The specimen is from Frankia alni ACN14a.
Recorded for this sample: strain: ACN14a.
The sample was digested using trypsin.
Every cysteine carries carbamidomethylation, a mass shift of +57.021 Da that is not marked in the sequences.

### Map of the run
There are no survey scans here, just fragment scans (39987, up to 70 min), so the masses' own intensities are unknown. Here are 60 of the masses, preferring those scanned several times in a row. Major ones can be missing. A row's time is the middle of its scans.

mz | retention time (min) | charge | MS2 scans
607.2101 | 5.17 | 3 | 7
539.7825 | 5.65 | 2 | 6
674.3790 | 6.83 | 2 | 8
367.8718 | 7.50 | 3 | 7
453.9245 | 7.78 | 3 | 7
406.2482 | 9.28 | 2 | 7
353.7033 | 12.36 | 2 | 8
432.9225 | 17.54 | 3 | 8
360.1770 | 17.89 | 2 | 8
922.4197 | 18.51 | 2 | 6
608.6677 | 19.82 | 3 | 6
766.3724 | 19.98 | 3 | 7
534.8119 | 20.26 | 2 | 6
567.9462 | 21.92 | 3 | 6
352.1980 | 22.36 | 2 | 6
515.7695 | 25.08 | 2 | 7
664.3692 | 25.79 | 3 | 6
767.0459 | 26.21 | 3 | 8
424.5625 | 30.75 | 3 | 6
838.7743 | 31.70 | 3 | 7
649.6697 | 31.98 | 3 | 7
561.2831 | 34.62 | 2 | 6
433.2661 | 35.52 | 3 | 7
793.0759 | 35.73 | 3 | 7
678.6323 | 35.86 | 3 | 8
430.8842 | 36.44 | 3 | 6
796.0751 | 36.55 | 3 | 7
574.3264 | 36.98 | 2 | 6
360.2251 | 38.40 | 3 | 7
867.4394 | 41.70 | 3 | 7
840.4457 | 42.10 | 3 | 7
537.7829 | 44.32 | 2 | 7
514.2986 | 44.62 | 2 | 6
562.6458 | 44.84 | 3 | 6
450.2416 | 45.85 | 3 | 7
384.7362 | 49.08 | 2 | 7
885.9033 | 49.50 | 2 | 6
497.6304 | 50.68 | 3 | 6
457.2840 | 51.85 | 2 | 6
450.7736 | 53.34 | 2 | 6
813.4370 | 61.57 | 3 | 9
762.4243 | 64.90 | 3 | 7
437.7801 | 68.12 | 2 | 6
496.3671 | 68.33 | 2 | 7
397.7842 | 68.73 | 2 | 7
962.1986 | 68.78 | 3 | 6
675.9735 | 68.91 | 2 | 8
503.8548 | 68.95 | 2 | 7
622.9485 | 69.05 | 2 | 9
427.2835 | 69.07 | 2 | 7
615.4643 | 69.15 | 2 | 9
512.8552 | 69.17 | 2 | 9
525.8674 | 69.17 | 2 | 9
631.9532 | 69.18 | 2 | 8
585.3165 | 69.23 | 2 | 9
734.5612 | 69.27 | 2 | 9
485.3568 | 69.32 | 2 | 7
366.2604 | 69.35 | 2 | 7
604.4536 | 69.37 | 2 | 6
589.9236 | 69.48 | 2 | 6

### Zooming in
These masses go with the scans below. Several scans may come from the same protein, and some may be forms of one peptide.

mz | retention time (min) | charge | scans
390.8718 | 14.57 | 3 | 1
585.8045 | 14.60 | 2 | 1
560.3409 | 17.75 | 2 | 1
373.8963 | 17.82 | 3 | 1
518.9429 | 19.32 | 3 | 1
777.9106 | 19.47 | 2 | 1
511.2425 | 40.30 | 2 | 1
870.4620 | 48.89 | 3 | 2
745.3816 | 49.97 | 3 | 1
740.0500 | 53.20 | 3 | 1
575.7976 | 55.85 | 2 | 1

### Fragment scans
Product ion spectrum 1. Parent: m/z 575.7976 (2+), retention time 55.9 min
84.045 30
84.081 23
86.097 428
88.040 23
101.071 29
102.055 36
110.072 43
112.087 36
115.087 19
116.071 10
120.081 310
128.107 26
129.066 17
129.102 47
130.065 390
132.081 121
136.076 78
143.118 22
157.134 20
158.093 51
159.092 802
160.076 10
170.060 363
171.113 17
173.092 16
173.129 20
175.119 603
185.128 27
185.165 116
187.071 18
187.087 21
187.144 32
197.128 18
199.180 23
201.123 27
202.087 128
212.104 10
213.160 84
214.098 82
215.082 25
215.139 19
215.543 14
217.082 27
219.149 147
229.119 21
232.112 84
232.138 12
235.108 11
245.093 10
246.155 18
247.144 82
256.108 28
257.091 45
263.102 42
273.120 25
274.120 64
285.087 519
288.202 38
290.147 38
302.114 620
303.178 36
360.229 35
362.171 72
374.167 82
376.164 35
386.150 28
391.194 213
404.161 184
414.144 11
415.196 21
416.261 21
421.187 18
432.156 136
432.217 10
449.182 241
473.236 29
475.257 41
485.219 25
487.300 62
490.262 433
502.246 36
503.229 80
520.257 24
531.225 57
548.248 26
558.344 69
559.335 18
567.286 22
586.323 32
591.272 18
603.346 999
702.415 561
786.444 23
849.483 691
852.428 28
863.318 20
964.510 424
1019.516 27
Call: WDFVLVTDR
P(correct): 99%
Labelled peaks:
m/z 603.346: y5
m/z 159.092: imm(W)
m/z 849.483: y7
m/z 302.114: b2
m/z 175.119: y1
m/z 702.415: y6
m/z 490.262: y4
m/z 86.097: imm(L/I)
m/z 964.510: y8
m/z 120.081: imm(F)
m/z 449.182: b3
m/z 391.194: y3
m/z 219.149: FV-28 internal
m/z 185.165: VL-28 internal
m/z 213.160: VL internal
m/z 374.167: y3-17
m/z 247.144: FV internal
m/z 362.171: DFV internal
m/z 274.120: a2
m/z 158.093: y1-17
m/z 263.102: DF internal
m/z 475.257: DFVL internal
m/z 290.147: y2
m/z 112.087: imm(R-17)
m/z 360.229: FVL internal
m/z 586.323: y5-17
m/z 473.236: y4-17
m/z 217.082: TD internal
m/z 201.123: VT internal
m/z 548.248: b4
m/z 273.120: y2-17
m/z 520.257: a4
m/z 88.040: imm(D)
m/z 567.286: p-17(2+)
m/z 173.129: VT-28 internal
m/z 421.187: a3
m/z 235.108: DF-28 internal

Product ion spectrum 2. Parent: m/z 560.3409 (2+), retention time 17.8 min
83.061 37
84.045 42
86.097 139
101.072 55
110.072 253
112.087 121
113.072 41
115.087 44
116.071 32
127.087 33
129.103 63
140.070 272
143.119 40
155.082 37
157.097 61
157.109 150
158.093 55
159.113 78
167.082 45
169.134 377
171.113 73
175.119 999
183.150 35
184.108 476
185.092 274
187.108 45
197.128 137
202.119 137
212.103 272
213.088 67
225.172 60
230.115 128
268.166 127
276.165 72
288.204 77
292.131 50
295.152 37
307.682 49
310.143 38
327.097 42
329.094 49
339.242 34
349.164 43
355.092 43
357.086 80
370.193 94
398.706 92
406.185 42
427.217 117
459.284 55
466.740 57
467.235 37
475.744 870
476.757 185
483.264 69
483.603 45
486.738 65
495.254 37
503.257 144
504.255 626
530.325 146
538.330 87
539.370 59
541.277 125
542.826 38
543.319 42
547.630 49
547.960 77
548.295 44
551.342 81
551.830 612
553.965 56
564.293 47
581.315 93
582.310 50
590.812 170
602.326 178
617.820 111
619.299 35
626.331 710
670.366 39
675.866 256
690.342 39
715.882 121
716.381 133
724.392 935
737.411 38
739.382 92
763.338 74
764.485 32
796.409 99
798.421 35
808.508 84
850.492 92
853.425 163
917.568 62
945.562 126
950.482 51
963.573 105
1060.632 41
Call: RILGVPATHR
P(correct): 99%
Labelled peaks:
m/z 175.119: y1
m/z 551.830: p-17(2+)
m/z 110.072: imm(H)
m/z 157.109: y1-18
m/z 86.097: imm(L/I)
m/z 945.562: b9
m/z 112.087: imm(R-17)
m/z 963.573: y9
m/z 581.315: y5
m/z 850.492: y8
m/z 808.508: b8
m/z 551.342: p-18(2+)
m/z 917.568: a9
m/z 539.370: b5
m/z 158.093: y1-17
m/z 564.293: y5-17
m/z 737.411: y7
m/z 295.152: y2-17
m/z 467.235: y4-17
Probable co-eluting peptide: LGPGGHVNVDR (2+), giving b2 171.113, b3 268.166, y4 503.257, y5 602.326, y6 739.382, y7 796.409, y8 853.425, y9 950.482

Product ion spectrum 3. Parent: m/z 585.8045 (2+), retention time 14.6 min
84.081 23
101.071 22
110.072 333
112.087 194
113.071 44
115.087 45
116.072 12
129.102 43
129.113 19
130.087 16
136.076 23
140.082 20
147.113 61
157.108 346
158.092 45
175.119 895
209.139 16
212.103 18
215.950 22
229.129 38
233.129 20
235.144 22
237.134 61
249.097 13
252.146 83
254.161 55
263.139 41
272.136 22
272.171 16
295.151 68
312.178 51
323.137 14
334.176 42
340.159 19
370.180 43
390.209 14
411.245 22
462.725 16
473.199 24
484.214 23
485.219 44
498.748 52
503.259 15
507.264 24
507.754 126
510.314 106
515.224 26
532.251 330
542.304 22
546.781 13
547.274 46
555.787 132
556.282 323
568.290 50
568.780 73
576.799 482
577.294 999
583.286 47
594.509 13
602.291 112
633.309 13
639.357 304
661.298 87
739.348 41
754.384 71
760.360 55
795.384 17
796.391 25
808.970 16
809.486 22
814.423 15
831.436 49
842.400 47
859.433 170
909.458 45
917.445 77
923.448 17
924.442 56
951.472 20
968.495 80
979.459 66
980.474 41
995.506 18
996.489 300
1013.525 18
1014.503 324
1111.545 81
Call: RPYDEVVHR
P(correct): 99%
Labelled peaks:
m/z 577.294: p-17(2+)
m/z 175.119: y1
m/z 576.799: p-18(2+)
m/z 157.108: y1-18
m/z 110.072: imm(H)
m/z 532.251: b4
m/z 1014.503: y8
m/z 639.357: y5
m/z 996.489: b8
m/z 112.087: imm(R-17)
m/z 859.433: b7
m/z 507.754: y8(2+)
m/z 510.314: y4
m/z 661.298: b5
m/z 968.495: a8
m/z 917.445: y7
m/z 754.384: y6
m/z 295.151: y2-17
m/z 979.459: b8-17
m/z 237.134: b2-17
m/z 254.161: b2
m/z 760.360: b6
m/z 498.748: b8(2+)
m/z 312.178: y2
m/z 831.436: a7
m/z 842.400: b7-17
m/z 158.092: y1-17
m/z 515.224: b4-17
m/z 136.076: imm(Y)
m/z 411.245: y3
m/z 129.113: a1

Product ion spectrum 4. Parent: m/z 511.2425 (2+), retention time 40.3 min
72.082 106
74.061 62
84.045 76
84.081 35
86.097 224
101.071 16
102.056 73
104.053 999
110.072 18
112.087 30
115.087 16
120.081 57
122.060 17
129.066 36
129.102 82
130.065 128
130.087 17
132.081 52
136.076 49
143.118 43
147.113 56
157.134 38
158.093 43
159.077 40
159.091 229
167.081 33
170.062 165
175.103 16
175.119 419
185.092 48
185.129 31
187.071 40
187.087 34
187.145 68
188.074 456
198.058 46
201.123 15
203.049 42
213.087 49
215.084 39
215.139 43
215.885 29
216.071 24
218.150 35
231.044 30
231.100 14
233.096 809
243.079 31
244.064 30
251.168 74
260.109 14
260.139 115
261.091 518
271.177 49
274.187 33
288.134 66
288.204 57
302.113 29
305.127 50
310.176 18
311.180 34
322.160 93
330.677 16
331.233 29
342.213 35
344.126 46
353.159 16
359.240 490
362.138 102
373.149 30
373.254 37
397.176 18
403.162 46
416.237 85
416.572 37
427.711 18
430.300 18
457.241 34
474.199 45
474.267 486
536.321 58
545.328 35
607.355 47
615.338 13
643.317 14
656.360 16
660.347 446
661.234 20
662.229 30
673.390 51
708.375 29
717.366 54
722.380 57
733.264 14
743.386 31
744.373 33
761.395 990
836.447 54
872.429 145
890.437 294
Call: METWDAIR
P(correct): 99%
Labelled peaks:
m/z 104.053: imm(M)
m/z 761.395: y6
m/z 233.096: a2
m/z 261.091: b2
m/z 359.240: y3
m/z 474.267: y4
m/z 660.347: y5
m/z 175.119: y1
m/z 890.437: y7
m/z 159.091: imm(W)
m/z 86.097: imm(L/I)
m/z 872.429: y7-18
m/z 260.139: TW-28 internal
m/z 362.138: b3
m/z 84.045: imm(E-18)
m/z 102.056: imm(E)
m/z 288.134: TW internal
m/z 74.061: imm(T)
m/z 288.204: y2
m/z 213.087: ET-18 internal
m/z 271.177: y2-17
m/z 344.126: b3-18
m/z 403.162: TWD internal
m/z 474.199: TWDA internal
m/z 158.093: y1-17
m/z 159.077: DA-28 internal
m/z 187.071: DA internal
m/z 157.134: AI-28 internal
m/z 342.213: y3-17
m/z 457.241: y4-17
m/z 744.373: y6-17
m/z 185.129: AI internal
m/z 743.386: y6-18
m/z 243.079: b2-18
m/z 373.149: WDA internal
m/z 112.087: imm(R-17)
m/z 302.113: WD internal
m/z 330.677: y5(2+)
m/z 643.317: y5-17
m/z 231.100: ET internal

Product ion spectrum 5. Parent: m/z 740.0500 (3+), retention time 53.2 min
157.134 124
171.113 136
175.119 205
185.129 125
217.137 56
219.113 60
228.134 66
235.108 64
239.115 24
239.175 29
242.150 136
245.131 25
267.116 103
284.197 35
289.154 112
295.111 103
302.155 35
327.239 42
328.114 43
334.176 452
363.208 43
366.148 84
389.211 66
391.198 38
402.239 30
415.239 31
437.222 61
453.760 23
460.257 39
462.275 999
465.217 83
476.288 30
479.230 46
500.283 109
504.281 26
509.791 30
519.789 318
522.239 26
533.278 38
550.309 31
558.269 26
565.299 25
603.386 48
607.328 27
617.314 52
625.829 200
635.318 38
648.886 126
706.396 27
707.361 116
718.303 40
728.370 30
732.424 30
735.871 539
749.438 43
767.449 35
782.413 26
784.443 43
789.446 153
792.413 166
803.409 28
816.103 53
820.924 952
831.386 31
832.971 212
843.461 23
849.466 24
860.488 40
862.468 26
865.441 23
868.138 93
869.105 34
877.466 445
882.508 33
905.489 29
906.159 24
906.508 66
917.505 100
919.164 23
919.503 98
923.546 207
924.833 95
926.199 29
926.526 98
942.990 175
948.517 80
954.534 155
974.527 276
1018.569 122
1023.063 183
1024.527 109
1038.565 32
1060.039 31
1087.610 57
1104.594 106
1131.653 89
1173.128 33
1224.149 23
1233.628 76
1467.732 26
Call: VAYMIGLGYPDDGPLRPVER
P(correct): 99%
Labelled peaks:
m/z 462.275: y8(2+)
m/z 820.924: y15(2+)
m/z 735.871: y13(2+)
m/z 334.176: b3
m/z 877.466: y16(2+)
m/z 519.789: y9(2+)
m/z 923.546: y8
m/z 175.119: y1
m/z 625.829: y11(2+)
m/z 942.990: y17(2+)
m/z 792.413: y14(2+)
m/z 171.113: b2
m/z 707.361: y12(2+)
m/z 500.283: y4
m/z 1024.527: y18(2+)
m/z 267.116: YM-28 internal
m/z 295.111: YM internal
m/z 366.148: AYM internal
m/z 465.217: b4
m/z 1233.628: y11-17
m/z 906.508: y8-17
m/z 228.134: GLG internal
m/z 235.108: AY internal
m/z 437.222: a4
m/z 217.137: MI-28 internal
m/z 617.314: b6-18
m/z 479.230: AYMI internal
m/z 328.114: PDD internal
m/z 391.198: GLGY internal
m/z 635.318: b6
m/z 284.197: IGL internal
m/z 302.155: MIG internal
m/z 1038.565: y9
m/z 415.239: MIGL internal
m/z 1060.039: y19(2+)
m/z 607.328: a6
m/z 245.131: MI internal
m/z 453.760: y8-17(2+)

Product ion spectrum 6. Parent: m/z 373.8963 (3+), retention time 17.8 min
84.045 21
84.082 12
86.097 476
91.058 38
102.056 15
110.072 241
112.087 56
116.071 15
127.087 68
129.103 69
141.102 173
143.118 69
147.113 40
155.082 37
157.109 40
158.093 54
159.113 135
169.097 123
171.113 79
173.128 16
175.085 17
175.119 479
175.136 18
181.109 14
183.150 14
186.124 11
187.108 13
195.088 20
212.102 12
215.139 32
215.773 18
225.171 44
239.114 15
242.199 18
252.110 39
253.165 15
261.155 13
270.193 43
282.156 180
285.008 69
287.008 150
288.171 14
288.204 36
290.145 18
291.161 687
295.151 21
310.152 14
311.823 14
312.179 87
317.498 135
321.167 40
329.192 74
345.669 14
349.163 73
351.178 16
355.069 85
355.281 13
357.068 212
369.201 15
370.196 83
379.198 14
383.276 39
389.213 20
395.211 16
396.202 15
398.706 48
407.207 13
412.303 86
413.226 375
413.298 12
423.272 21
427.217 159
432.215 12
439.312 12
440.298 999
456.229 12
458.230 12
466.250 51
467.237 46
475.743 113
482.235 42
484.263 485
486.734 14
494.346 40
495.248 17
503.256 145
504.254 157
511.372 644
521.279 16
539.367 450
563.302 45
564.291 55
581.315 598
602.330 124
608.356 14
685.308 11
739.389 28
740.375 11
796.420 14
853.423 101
The same neutral mass as scan 2, at another charge and at about the same time. The peaks in common include scan 2's b5, y1 and y5.
Call: RILGVPATHR
P(correct): 99%
Labelled peaks:
m/z 440.298: b4
m/z 291.161: y5(2+)
m/z 511.372: a5
m/z 581.315: y5
m/z 484.263: y4
m/z 175.119: y1
m/z 86.097: imm(L/I)
m/z 539.367: b5
m/z 413.226: y3
m/z 110.072: imm(H)
m/z 282.156: y5-18(2+)
m/z 141.102: PA-28 internal
m/z 169.097: PA internal
m/z 312.179: y2
m/z 412.303: a4
m/z 171.113: LG internal
m/z 143.118: LG-28 internal
m/z 127.087: b2-17(2+)
m/z 112.087: imm(R-17)
m/z 564.291: y5-17
m/z 158.093: y1-17
m/z 466.250: y4-18
m/z 467.237: y4-17
m/z 563.302: y5-18
m/z 270.193: b2
m/z 157.109: y1-18
m/z 383.276: b3
m/z 295.151: y2-17
m/z 423.272: b4-17
m/z 242.199: a2
m/z 395.211: y3-18
m/z 253.165: b2-17
m/z 239.114: TH internal
m/z 396.202: y3-17
m/z 310.152: ATH internal
m/z 355.281: a3

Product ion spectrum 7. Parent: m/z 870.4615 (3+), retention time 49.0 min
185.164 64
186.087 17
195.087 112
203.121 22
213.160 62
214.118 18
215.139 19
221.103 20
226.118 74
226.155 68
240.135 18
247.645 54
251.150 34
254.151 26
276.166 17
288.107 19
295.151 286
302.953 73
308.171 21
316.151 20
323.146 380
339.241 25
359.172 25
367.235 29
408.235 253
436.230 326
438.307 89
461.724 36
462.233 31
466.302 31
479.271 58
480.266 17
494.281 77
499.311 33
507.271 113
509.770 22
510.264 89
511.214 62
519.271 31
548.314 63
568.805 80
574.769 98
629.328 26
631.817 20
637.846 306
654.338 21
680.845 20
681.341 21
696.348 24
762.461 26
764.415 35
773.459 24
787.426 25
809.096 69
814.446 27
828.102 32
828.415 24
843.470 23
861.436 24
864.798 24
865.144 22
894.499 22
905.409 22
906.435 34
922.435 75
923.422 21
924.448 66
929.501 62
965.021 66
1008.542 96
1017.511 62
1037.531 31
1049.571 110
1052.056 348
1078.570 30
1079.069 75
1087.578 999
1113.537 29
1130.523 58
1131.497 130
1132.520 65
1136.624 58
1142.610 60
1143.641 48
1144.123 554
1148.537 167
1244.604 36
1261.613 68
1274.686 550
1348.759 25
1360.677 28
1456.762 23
Call: GAGHIASSAATIVLVLPEPESDRYR
P(correct): 99%
Labelled peaks:
m/z 1087.578: y20(2+)
m/z 1144.123: y21(2+)
m/z 323.146: b4
m/z 1052.056: y19(2+)
m/z 436.230: b5
m/z 295.151: a4
m/z 408.235: a5
m/z 1148.537: y9
m/z 1131.497: y9-17
m/z 507.271: b6
m/z 195.087: GH internal
m/z 574.769: y9(2+)
m/z 1008.542: y18(2+)
m/z 510.264: b12-18(2+)
m/z 568.805: b13(2+)
m/z 494.281: y3
m/z 1079.069: y20-17(2+)
m/z 922.435: y7
m/z 1261.613: y10
m/z 965.021: y17(2+)
m/z 924.448: b11
m/z 185.164: IV-28 internal
m/z 929.501: y16(2+)
m/z 213.160: IV internal
m/z 479.271: a6
m/z 1130.523: y9-18
m/z 1136.624: b13
m/z 247.645: y3(2+)
m/z 461.724: y7(2+)
m/z 1244.604: y10-17
m/z 906.435: b11-18
m/z 251.150: HI internal
m/z 519.271: b12(2+)
m/z 1037.531: b12
m/z 1078.570: y20-18(2+)
m/z 1360.677: y11
m/z 1348.759: b15
m/z 696.348: y5
m/z 864.798: p-17(3+)
m/z 843.470: y14(2+)
m/z 1456.762: y12-17
m/z 905.409: y7-17
m/z 308.171: GHI internal
m/z 681.341: b8
m/z 680.845: y11(2+)
m/z 215.139: TI internal
m/z 186.087: b3

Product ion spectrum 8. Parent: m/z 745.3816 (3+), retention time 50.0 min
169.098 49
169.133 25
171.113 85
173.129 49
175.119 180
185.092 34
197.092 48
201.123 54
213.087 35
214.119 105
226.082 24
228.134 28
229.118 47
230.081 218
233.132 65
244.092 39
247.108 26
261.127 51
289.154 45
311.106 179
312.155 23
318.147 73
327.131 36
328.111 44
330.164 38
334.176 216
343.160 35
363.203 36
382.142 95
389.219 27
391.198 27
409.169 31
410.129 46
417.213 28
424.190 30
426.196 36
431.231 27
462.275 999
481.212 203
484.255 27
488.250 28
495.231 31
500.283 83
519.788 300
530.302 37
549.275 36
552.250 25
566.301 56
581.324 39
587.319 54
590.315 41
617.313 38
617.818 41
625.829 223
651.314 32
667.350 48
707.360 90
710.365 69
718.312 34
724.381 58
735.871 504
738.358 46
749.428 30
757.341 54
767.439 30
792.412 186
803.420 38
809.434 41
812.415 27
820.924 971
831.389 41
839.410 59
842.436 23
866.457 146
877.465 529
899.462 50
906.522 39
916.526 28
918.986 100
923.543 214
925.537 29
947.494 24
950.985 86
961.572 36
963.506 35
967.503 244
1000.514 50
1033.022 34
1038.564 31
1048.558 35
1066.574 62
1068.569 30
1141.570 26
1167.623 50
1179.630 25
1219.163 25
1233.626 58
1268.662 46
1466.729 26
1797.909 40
Compared with scan 5, this peptide measures about 15.99 Da heavier. Recurring here: scan 5's y9, y9(2+), y11(2+), y12(2+), y13(2+), y14(2+), y15(2+) and y16(2+). Shifted by that mass, divided by the ion's charge: scan 5's b4 to 481.212, b6 to 651.314, y17(2+) to 950.985.
Call: VAYM(ox)IGLGYPDDGPLRPVER
P(correct): 99%
Labelled peaks:
m/z 462.275: y8(2+)
m/z 820.924: y15(2+)
m/z 877.465: y16(2+)
m/z 735.871: y13(2+)
m/z 519.788: y9(2+)
m/z 625.829: y11(2+)
m/z 334.176: b3
m/z 923.543: y8
m/z 481.212: b4
m/z 792.412: y14(2+)
m/z 175.119: y1
m/z 311.106: YM(ox) internal
m/z 918.986: y17-64(2+)
m/z 382.142: AYM(ox) internal
m/z 707.360: y12(2+)
m/z 950.985: y17(2+)
m/z 171.113: b2
m/z 500.283: y4
m/z 318.147: M(ox)IG internal
m/z 233.132: M(ox)I-28 internal
m/z 1233.626: y11-17
m/z 587.319: b6-64
m/z 201.123: VE-28 internal
m/z 261.127: M(ox)I internal
m/z 229.118: VE internal
m/z 617.818: y11-17(2+) M+1
m/z 906.522: y8-17
m/z 617.313: y11-17(2+)
m/z 803.420: b8-18
m/z 530.302: b5-64
m/z 213.087: PD internal
m/z 185.092: PD-28 internal
m/z 651.314: b6
m/z 1038.564: y9
m/z 495.231: AYM(ox)I internal
m/z 424.190: YM(ox)I internal
m/z 228.134: GLG internal
m/z 417.213: b4-64
m/z 391.198: GLGY internal
m/z 812.415: y15-17(2+)
m/z 431.231: M(ox)IGL internal

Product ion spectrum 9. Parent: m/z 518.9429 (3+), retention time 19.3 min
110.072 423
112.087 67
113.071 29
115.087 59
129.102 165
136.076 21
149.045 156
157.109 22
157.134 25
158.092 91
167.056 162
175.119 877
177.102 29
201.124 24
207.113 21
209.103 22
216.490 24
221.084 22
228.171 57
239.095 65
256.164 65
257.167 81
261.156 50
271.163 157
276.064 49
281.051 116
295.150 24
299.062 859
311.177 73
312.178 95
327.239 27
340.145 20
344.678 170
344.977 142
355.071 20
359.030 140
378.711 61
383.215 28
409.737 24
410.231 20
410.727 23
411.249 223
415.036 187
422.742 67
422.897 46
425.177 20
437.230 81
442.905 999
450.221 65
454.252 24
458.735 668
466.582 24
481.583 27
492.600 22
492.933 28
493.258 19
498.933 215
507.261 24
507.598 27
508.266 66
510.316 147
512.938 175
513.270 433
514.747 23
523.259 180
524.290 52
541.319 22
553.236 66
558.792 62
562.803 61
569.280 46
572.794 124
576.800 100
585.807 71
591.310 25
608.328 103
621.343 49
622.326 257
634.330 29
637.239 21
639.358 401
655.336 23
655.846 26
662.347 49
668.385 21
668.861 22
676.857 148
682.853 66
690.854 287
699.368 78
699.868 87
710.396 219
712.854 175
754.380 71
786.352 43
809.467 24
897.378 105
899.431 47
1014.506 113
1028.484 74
Against scan 3, the neutral mass is about 384.21 Da heavier. Shared peaks include that scan's y1, y2, y3, y4, y5, y6 and y8. Shifted by that mass, divided by the ion's charge: scan 3's b8(2+) to 690.854 (b11(2+) here).
Call: LDRRPYDEVVHR
P(correct): 99%
Labelled peaks:
m/z 442.905: y10(3+)
m/z 175.119: y1
m/z 458.735: b7(2+)
m/z 513.270: p-17(3+)
m/z 110.072: imm(H)
m/z 639.358: y5
m/z 690.854: b11(2+)
m/z 622.326: b10(2+)
m/z 411.249: y3
m/z 523.259: b8(2+)
m/z 512.938: p-18(3+)
m/z 712.854: y11-17(2+)
m/z 271.163: b4(2+)
m/z 510.316: y4
m/z 572.794: b9(2+)
m/z 1014.506: y8
m/z 576.800: y9-18(2+)
m/z 312.178: y2
m/z 158.092: y1-17
m/z 1028.484: b8-17
m/z 311.177: b5-17(2+)
m/z 754.380: y6
m/z 585.807: y9(2+)
m/z 112.087: imm(R-17)
m/z 450.221: b7-17(2+)
m/z 524.290: b4-17
m/z 621.343: b5-17
m/z 899.431: b7-17
m/z 295.150: y2-17
m/z 201.124: a2
m/z 514.747: b8-17(2+)
m/z 655.336: y10-17(2+)
m/z 157.109: y1-18
m/z 541.319: b4
m/z 136.076: imm(Y)

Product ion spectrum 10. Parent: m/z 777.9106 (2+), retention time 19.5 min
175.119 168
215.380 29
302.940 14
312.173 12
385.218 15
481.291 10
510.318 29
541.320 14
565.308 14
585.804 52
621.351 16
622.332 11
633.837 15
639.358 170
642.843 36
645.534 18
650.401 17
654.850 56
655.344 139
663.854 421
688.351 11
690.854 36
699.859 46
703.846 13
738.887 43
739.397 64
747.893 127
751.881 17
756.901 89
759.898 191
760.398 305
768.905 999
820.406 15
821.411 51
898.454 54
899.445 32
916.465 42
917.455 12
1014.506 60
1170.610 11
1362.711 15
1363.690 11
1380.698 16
Same neutral mass as scan 9, in a different charge state and at about the same time. Recurring here: scan 9's b10(2+), b11(2+), y1, y2, y4, y5, y8 and y9(2+).
Call: LDRRPYDEVVHR
P(correct): 99%
Labelled peaks:
m/z 768.905: p-18(2+)
m/z 663.854: y10(2+)
m/z 639.358: y5
m/z 175.119: y1
m/z 655.344: y10-17(2+)
m/z 1014.506: y8
m/z 654.850: y10-18(2+)
m/z 898.454: b7-18
m/z 585.804: y9(2+)
m/z 916.465: b7
m/z 690.854: b11(2+)
m/z 899.445: b7-17
m/z 510.318: y4
m/z 1380.698: b11
m/z 621.351: b5-17
m/z 385.218: b3
m/z 541.320: b4
m/z 917.455: y7
m/z 312.173: y2
m/z 622.332: b10(2+)
m/z 1363.690: b11-17
m/z 1170.610: y9

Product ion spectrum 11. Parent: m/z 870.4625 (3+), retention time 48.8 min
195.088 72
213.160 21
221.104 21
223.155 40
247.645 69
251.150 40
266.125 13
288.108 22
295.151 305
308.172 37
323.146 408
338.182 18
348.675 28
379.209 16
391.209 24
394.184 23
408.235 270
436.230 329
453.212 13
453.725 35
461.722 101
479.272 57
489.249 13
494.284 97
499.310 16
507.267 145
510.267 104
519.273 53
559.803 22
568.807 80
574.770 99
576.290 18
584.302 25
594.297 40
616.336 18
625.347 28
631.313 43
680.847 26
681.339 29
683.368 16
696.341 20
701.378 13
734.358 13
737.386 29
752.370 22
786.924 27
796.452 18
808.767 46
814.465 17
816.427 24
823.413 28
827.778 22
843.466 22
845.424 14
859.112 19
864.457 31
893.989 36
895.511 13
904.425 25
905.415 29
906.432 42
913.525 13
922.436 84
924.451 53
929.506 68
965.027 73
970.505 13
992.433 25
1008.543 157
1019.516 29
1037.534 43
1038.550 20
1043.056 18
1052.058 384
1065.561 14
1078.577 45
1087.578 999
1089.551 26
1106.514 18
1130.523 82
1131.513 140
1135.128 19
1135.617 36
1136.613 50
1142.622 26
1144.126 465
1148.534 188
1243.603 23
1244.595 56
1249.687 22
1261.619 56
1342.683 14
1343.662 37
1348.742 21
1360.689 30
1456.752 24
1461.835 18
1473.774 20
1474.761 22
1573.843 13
Same precursor as scan 7 and at about the same time. Shared peaks include that scan's y11(2+), y14(2+), y16(2+), y17(2+), y18(2+), y19(2+), y20(2+) and y21(2+).
Call: GAGHIASSAATIVLVLPEPESDRYR
P(correct): 99%
Labelled peaks:
m/z 1087.578: y20(2+)
m/z 1144.126: y21(2+)
m/z 323.146: b4
m/z 1052.058: y19(2+)
m/z 436.230: b5
m/z 295.151: a4
m/z 408.235: a5
m/z 1148.534: y9
m/z 1008.543: y18(2+)
m/z 507.267: b6
m/z 1131.513: y9-17
m/z 510.267: b12-18(2+)
m/z 461.722: y7(2+)
m/z 574.770: y9(2+)
m/z 494.284: y3
m/z 922.436: y7
m/z 1130.523: y9-18
m/z 568.807: b13(2+)
m/z 965.027: y17(2+)
m/z 195.088: GH internal
m/z 247.645: y3(2+)
m/z 929.506: y16(2+)
m/z 479.272: a6
m/z 1261.619: y10
m/z 1244.595: y10-17
m/z 924.451: b11
m/z 519.273: b12(2+)
m/z 1136.613: b13
m/z 808.767: y22(3+)
m/z 1078.577: y20-18(2+)
m/z 631.313: y10(2+)
m/z 1037.534: b12
m/z 251.150: HI internal
m/z 594.297: b7
m/z 223.155: HI-28 internal
m/z 308.172: GHI internal
m/z 1343.662: y11-17
m/z 1135.617: y21-17(2+)
m/z 893.989: y15(2+)
m/z 453.725: b11-18(2+)
m/z 864.457: p-18(3+)
m/z 1360.689: y11
m/z 681.339: b8
m/z 737.386: y12(2+)
m/z 905.415: y7-17
m/z 823.413: b10
m/z 348.675: y5(2+)
m/z 625.347: b14(2+)
m/z 786.924: y13(2+)
m/z 680.847: y11(2+)
m/z 904.425: y7-18
m/z 1456.752: y12-17
m/z 1243.603: y10-18
m/z 827.778: y23(3+)
m/z 559.803: b13-18(2+)
m/z 1249.687: b14
m/z 752.370: b9
m/z 843.466: y14(2+)
m/z 213.160: IV internal
m/z 1473.774: y12
m/z 696.341: y5
m/z 576.290: b7-18
m/z 1461.835: b16
m/z 338.182: y2
m/z 1043.056: y19-18(2+)
m/z 379.209: AGHI internal
m/z 1342.683: y11-18
m/z 453.212: y7-17(2+)
m/z 266.125: AGH internal
m/z 734.358: b9-18

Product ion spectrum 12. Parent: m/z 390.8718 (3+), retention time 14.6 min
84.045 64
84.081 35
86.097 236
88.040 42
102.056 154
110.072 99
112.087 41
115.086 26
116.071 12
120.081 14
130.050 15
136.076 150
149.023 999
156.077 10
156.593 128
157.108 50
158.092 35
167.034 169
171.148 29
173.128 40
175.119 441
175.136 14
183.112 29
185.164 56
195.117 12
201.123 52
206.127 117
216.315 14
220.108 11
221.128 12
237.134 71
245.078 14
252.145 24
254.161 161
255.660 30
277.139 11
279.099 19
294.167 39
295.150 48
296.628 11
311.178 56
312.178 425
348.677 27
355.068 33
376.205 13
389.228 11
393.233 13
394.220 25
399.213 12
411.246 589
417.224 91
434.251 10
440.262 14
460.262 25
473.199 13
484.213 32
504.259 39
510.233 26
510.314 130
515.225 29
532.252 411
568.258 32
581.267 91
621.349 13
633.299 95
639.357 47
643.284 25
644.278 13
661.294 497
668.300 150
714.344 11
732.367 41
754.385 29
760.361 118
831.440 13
The same neutral mass as scan 3, at another charge and at about the same time. Shared peaks include that scan's b5, b6, y1, y2, y3, y4, y5 and y6.
Call: RPYDEVVHR
P(correct): 99%
Labelled peaks:
m/z 411.246: y3
m/z 661.294: b5
m/z 175.119: y1
m/z 312.178: y2
m/z 532.252: b4
m/z 254.161: b2
m/z 102.056: imm(E)
m/z 136.076: imm(Y)
m/z 510.314: y4
m/z 156.593: y2(2+)
m/z 760.361: b6
m/z 206.127: y3(2+)
m/z 110.072: imm(H)
m/z 633.299: a5
m/z 417.224: b3
m/z 237.134: b2-17
m/z 84.045: imm(E-18)
m/z 311.178: y5-18(2+)
m/z 157.108: y1-18
m/z 295.150: y2-17
m/z 639.357: y5
m/z 88.040: imm(D)
m/z 732.367: a6
m/z 112.087: imm(R-17)
m/z 294.167: y2-18
m/z 504.259: a4
m/z 158.092: y1-17
m/z 255.660: y4(2+)
m/z 754.385: y6
m/z 515.225: b4-17
m/z 643.284: b5-18
m/z 394.220: y3-17
m/z 279.099: YD internal
m/z 245.078: DE internal
m/z 621.349: y5-18
m/z 393.233: y3-18
m/z 399.213: b3-18
m/z 389.228: a3

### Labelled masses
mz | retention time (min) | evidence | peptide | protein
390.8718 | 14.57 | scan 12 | RPYDEVVHR | NADH dehydrogenase/NAD(P)H nitroreductase (Q0RN18)
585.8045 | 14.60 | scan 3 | RPYDEVVHR | NADH dehydrogenase/NAD(P)H nitroreductase (Q0RN18)
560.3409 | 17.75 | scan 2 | RILGVPATHR | NADH dehydrogenase/NAD(P)H nitroreductase (Q0RN18)
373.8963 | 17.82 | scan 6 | RILGVPATHR | NADH dehydrogenase/NAD(P)H nitroreductase (Q0RN18)
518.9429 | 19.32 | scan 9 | LDRRPYDEVVHR | NADH dehydrogenase/NAD(P)H nitroreductase (Q0RN18)
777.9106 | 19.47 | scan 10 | LDRRPYDEVVHR | NADH dehydrogenase/NAD(P)H nitroreductase (Q0RN18)
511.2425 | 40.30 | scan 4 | METWDAIR | NADH dehydrogenase/NAD(P)H nitroreductase (Q0RN18)
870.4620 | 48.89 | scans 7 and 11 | GAGHIASSAATIVLVLPEPESDRYR | NADH dehydrogenase/NAD(P)H nitroreductase (Q0RN18)
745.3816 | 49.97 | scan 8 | VAYM(ox)IGLGYPDDGPLRPVER | NADH dehydrogenase/NAD(P)H nitroreductase (Q0RN18)
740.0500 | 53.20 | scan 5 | VAYMIGLGYPDDGPLRPVER | NADH dehydrogenase/NAD(P)H nitroreductase (Q0RN18)
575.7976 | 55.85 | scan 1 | WDFVLVTDR | NADH dehydrogenase/NAD(P)H nitroreductase (Q0RN18)

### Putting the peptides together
- Scans 1, 2, 3, 4, 5, 6, 7, 8, 9, 10, 11 and 12: 7 peptides of NADH dehydrogenase/NAD(P)H nitroreductase (FRAAL2428, Q0RN18). These scans cover residues 1-8, 45-53, 65-89 and 127-168 of its 171 residues.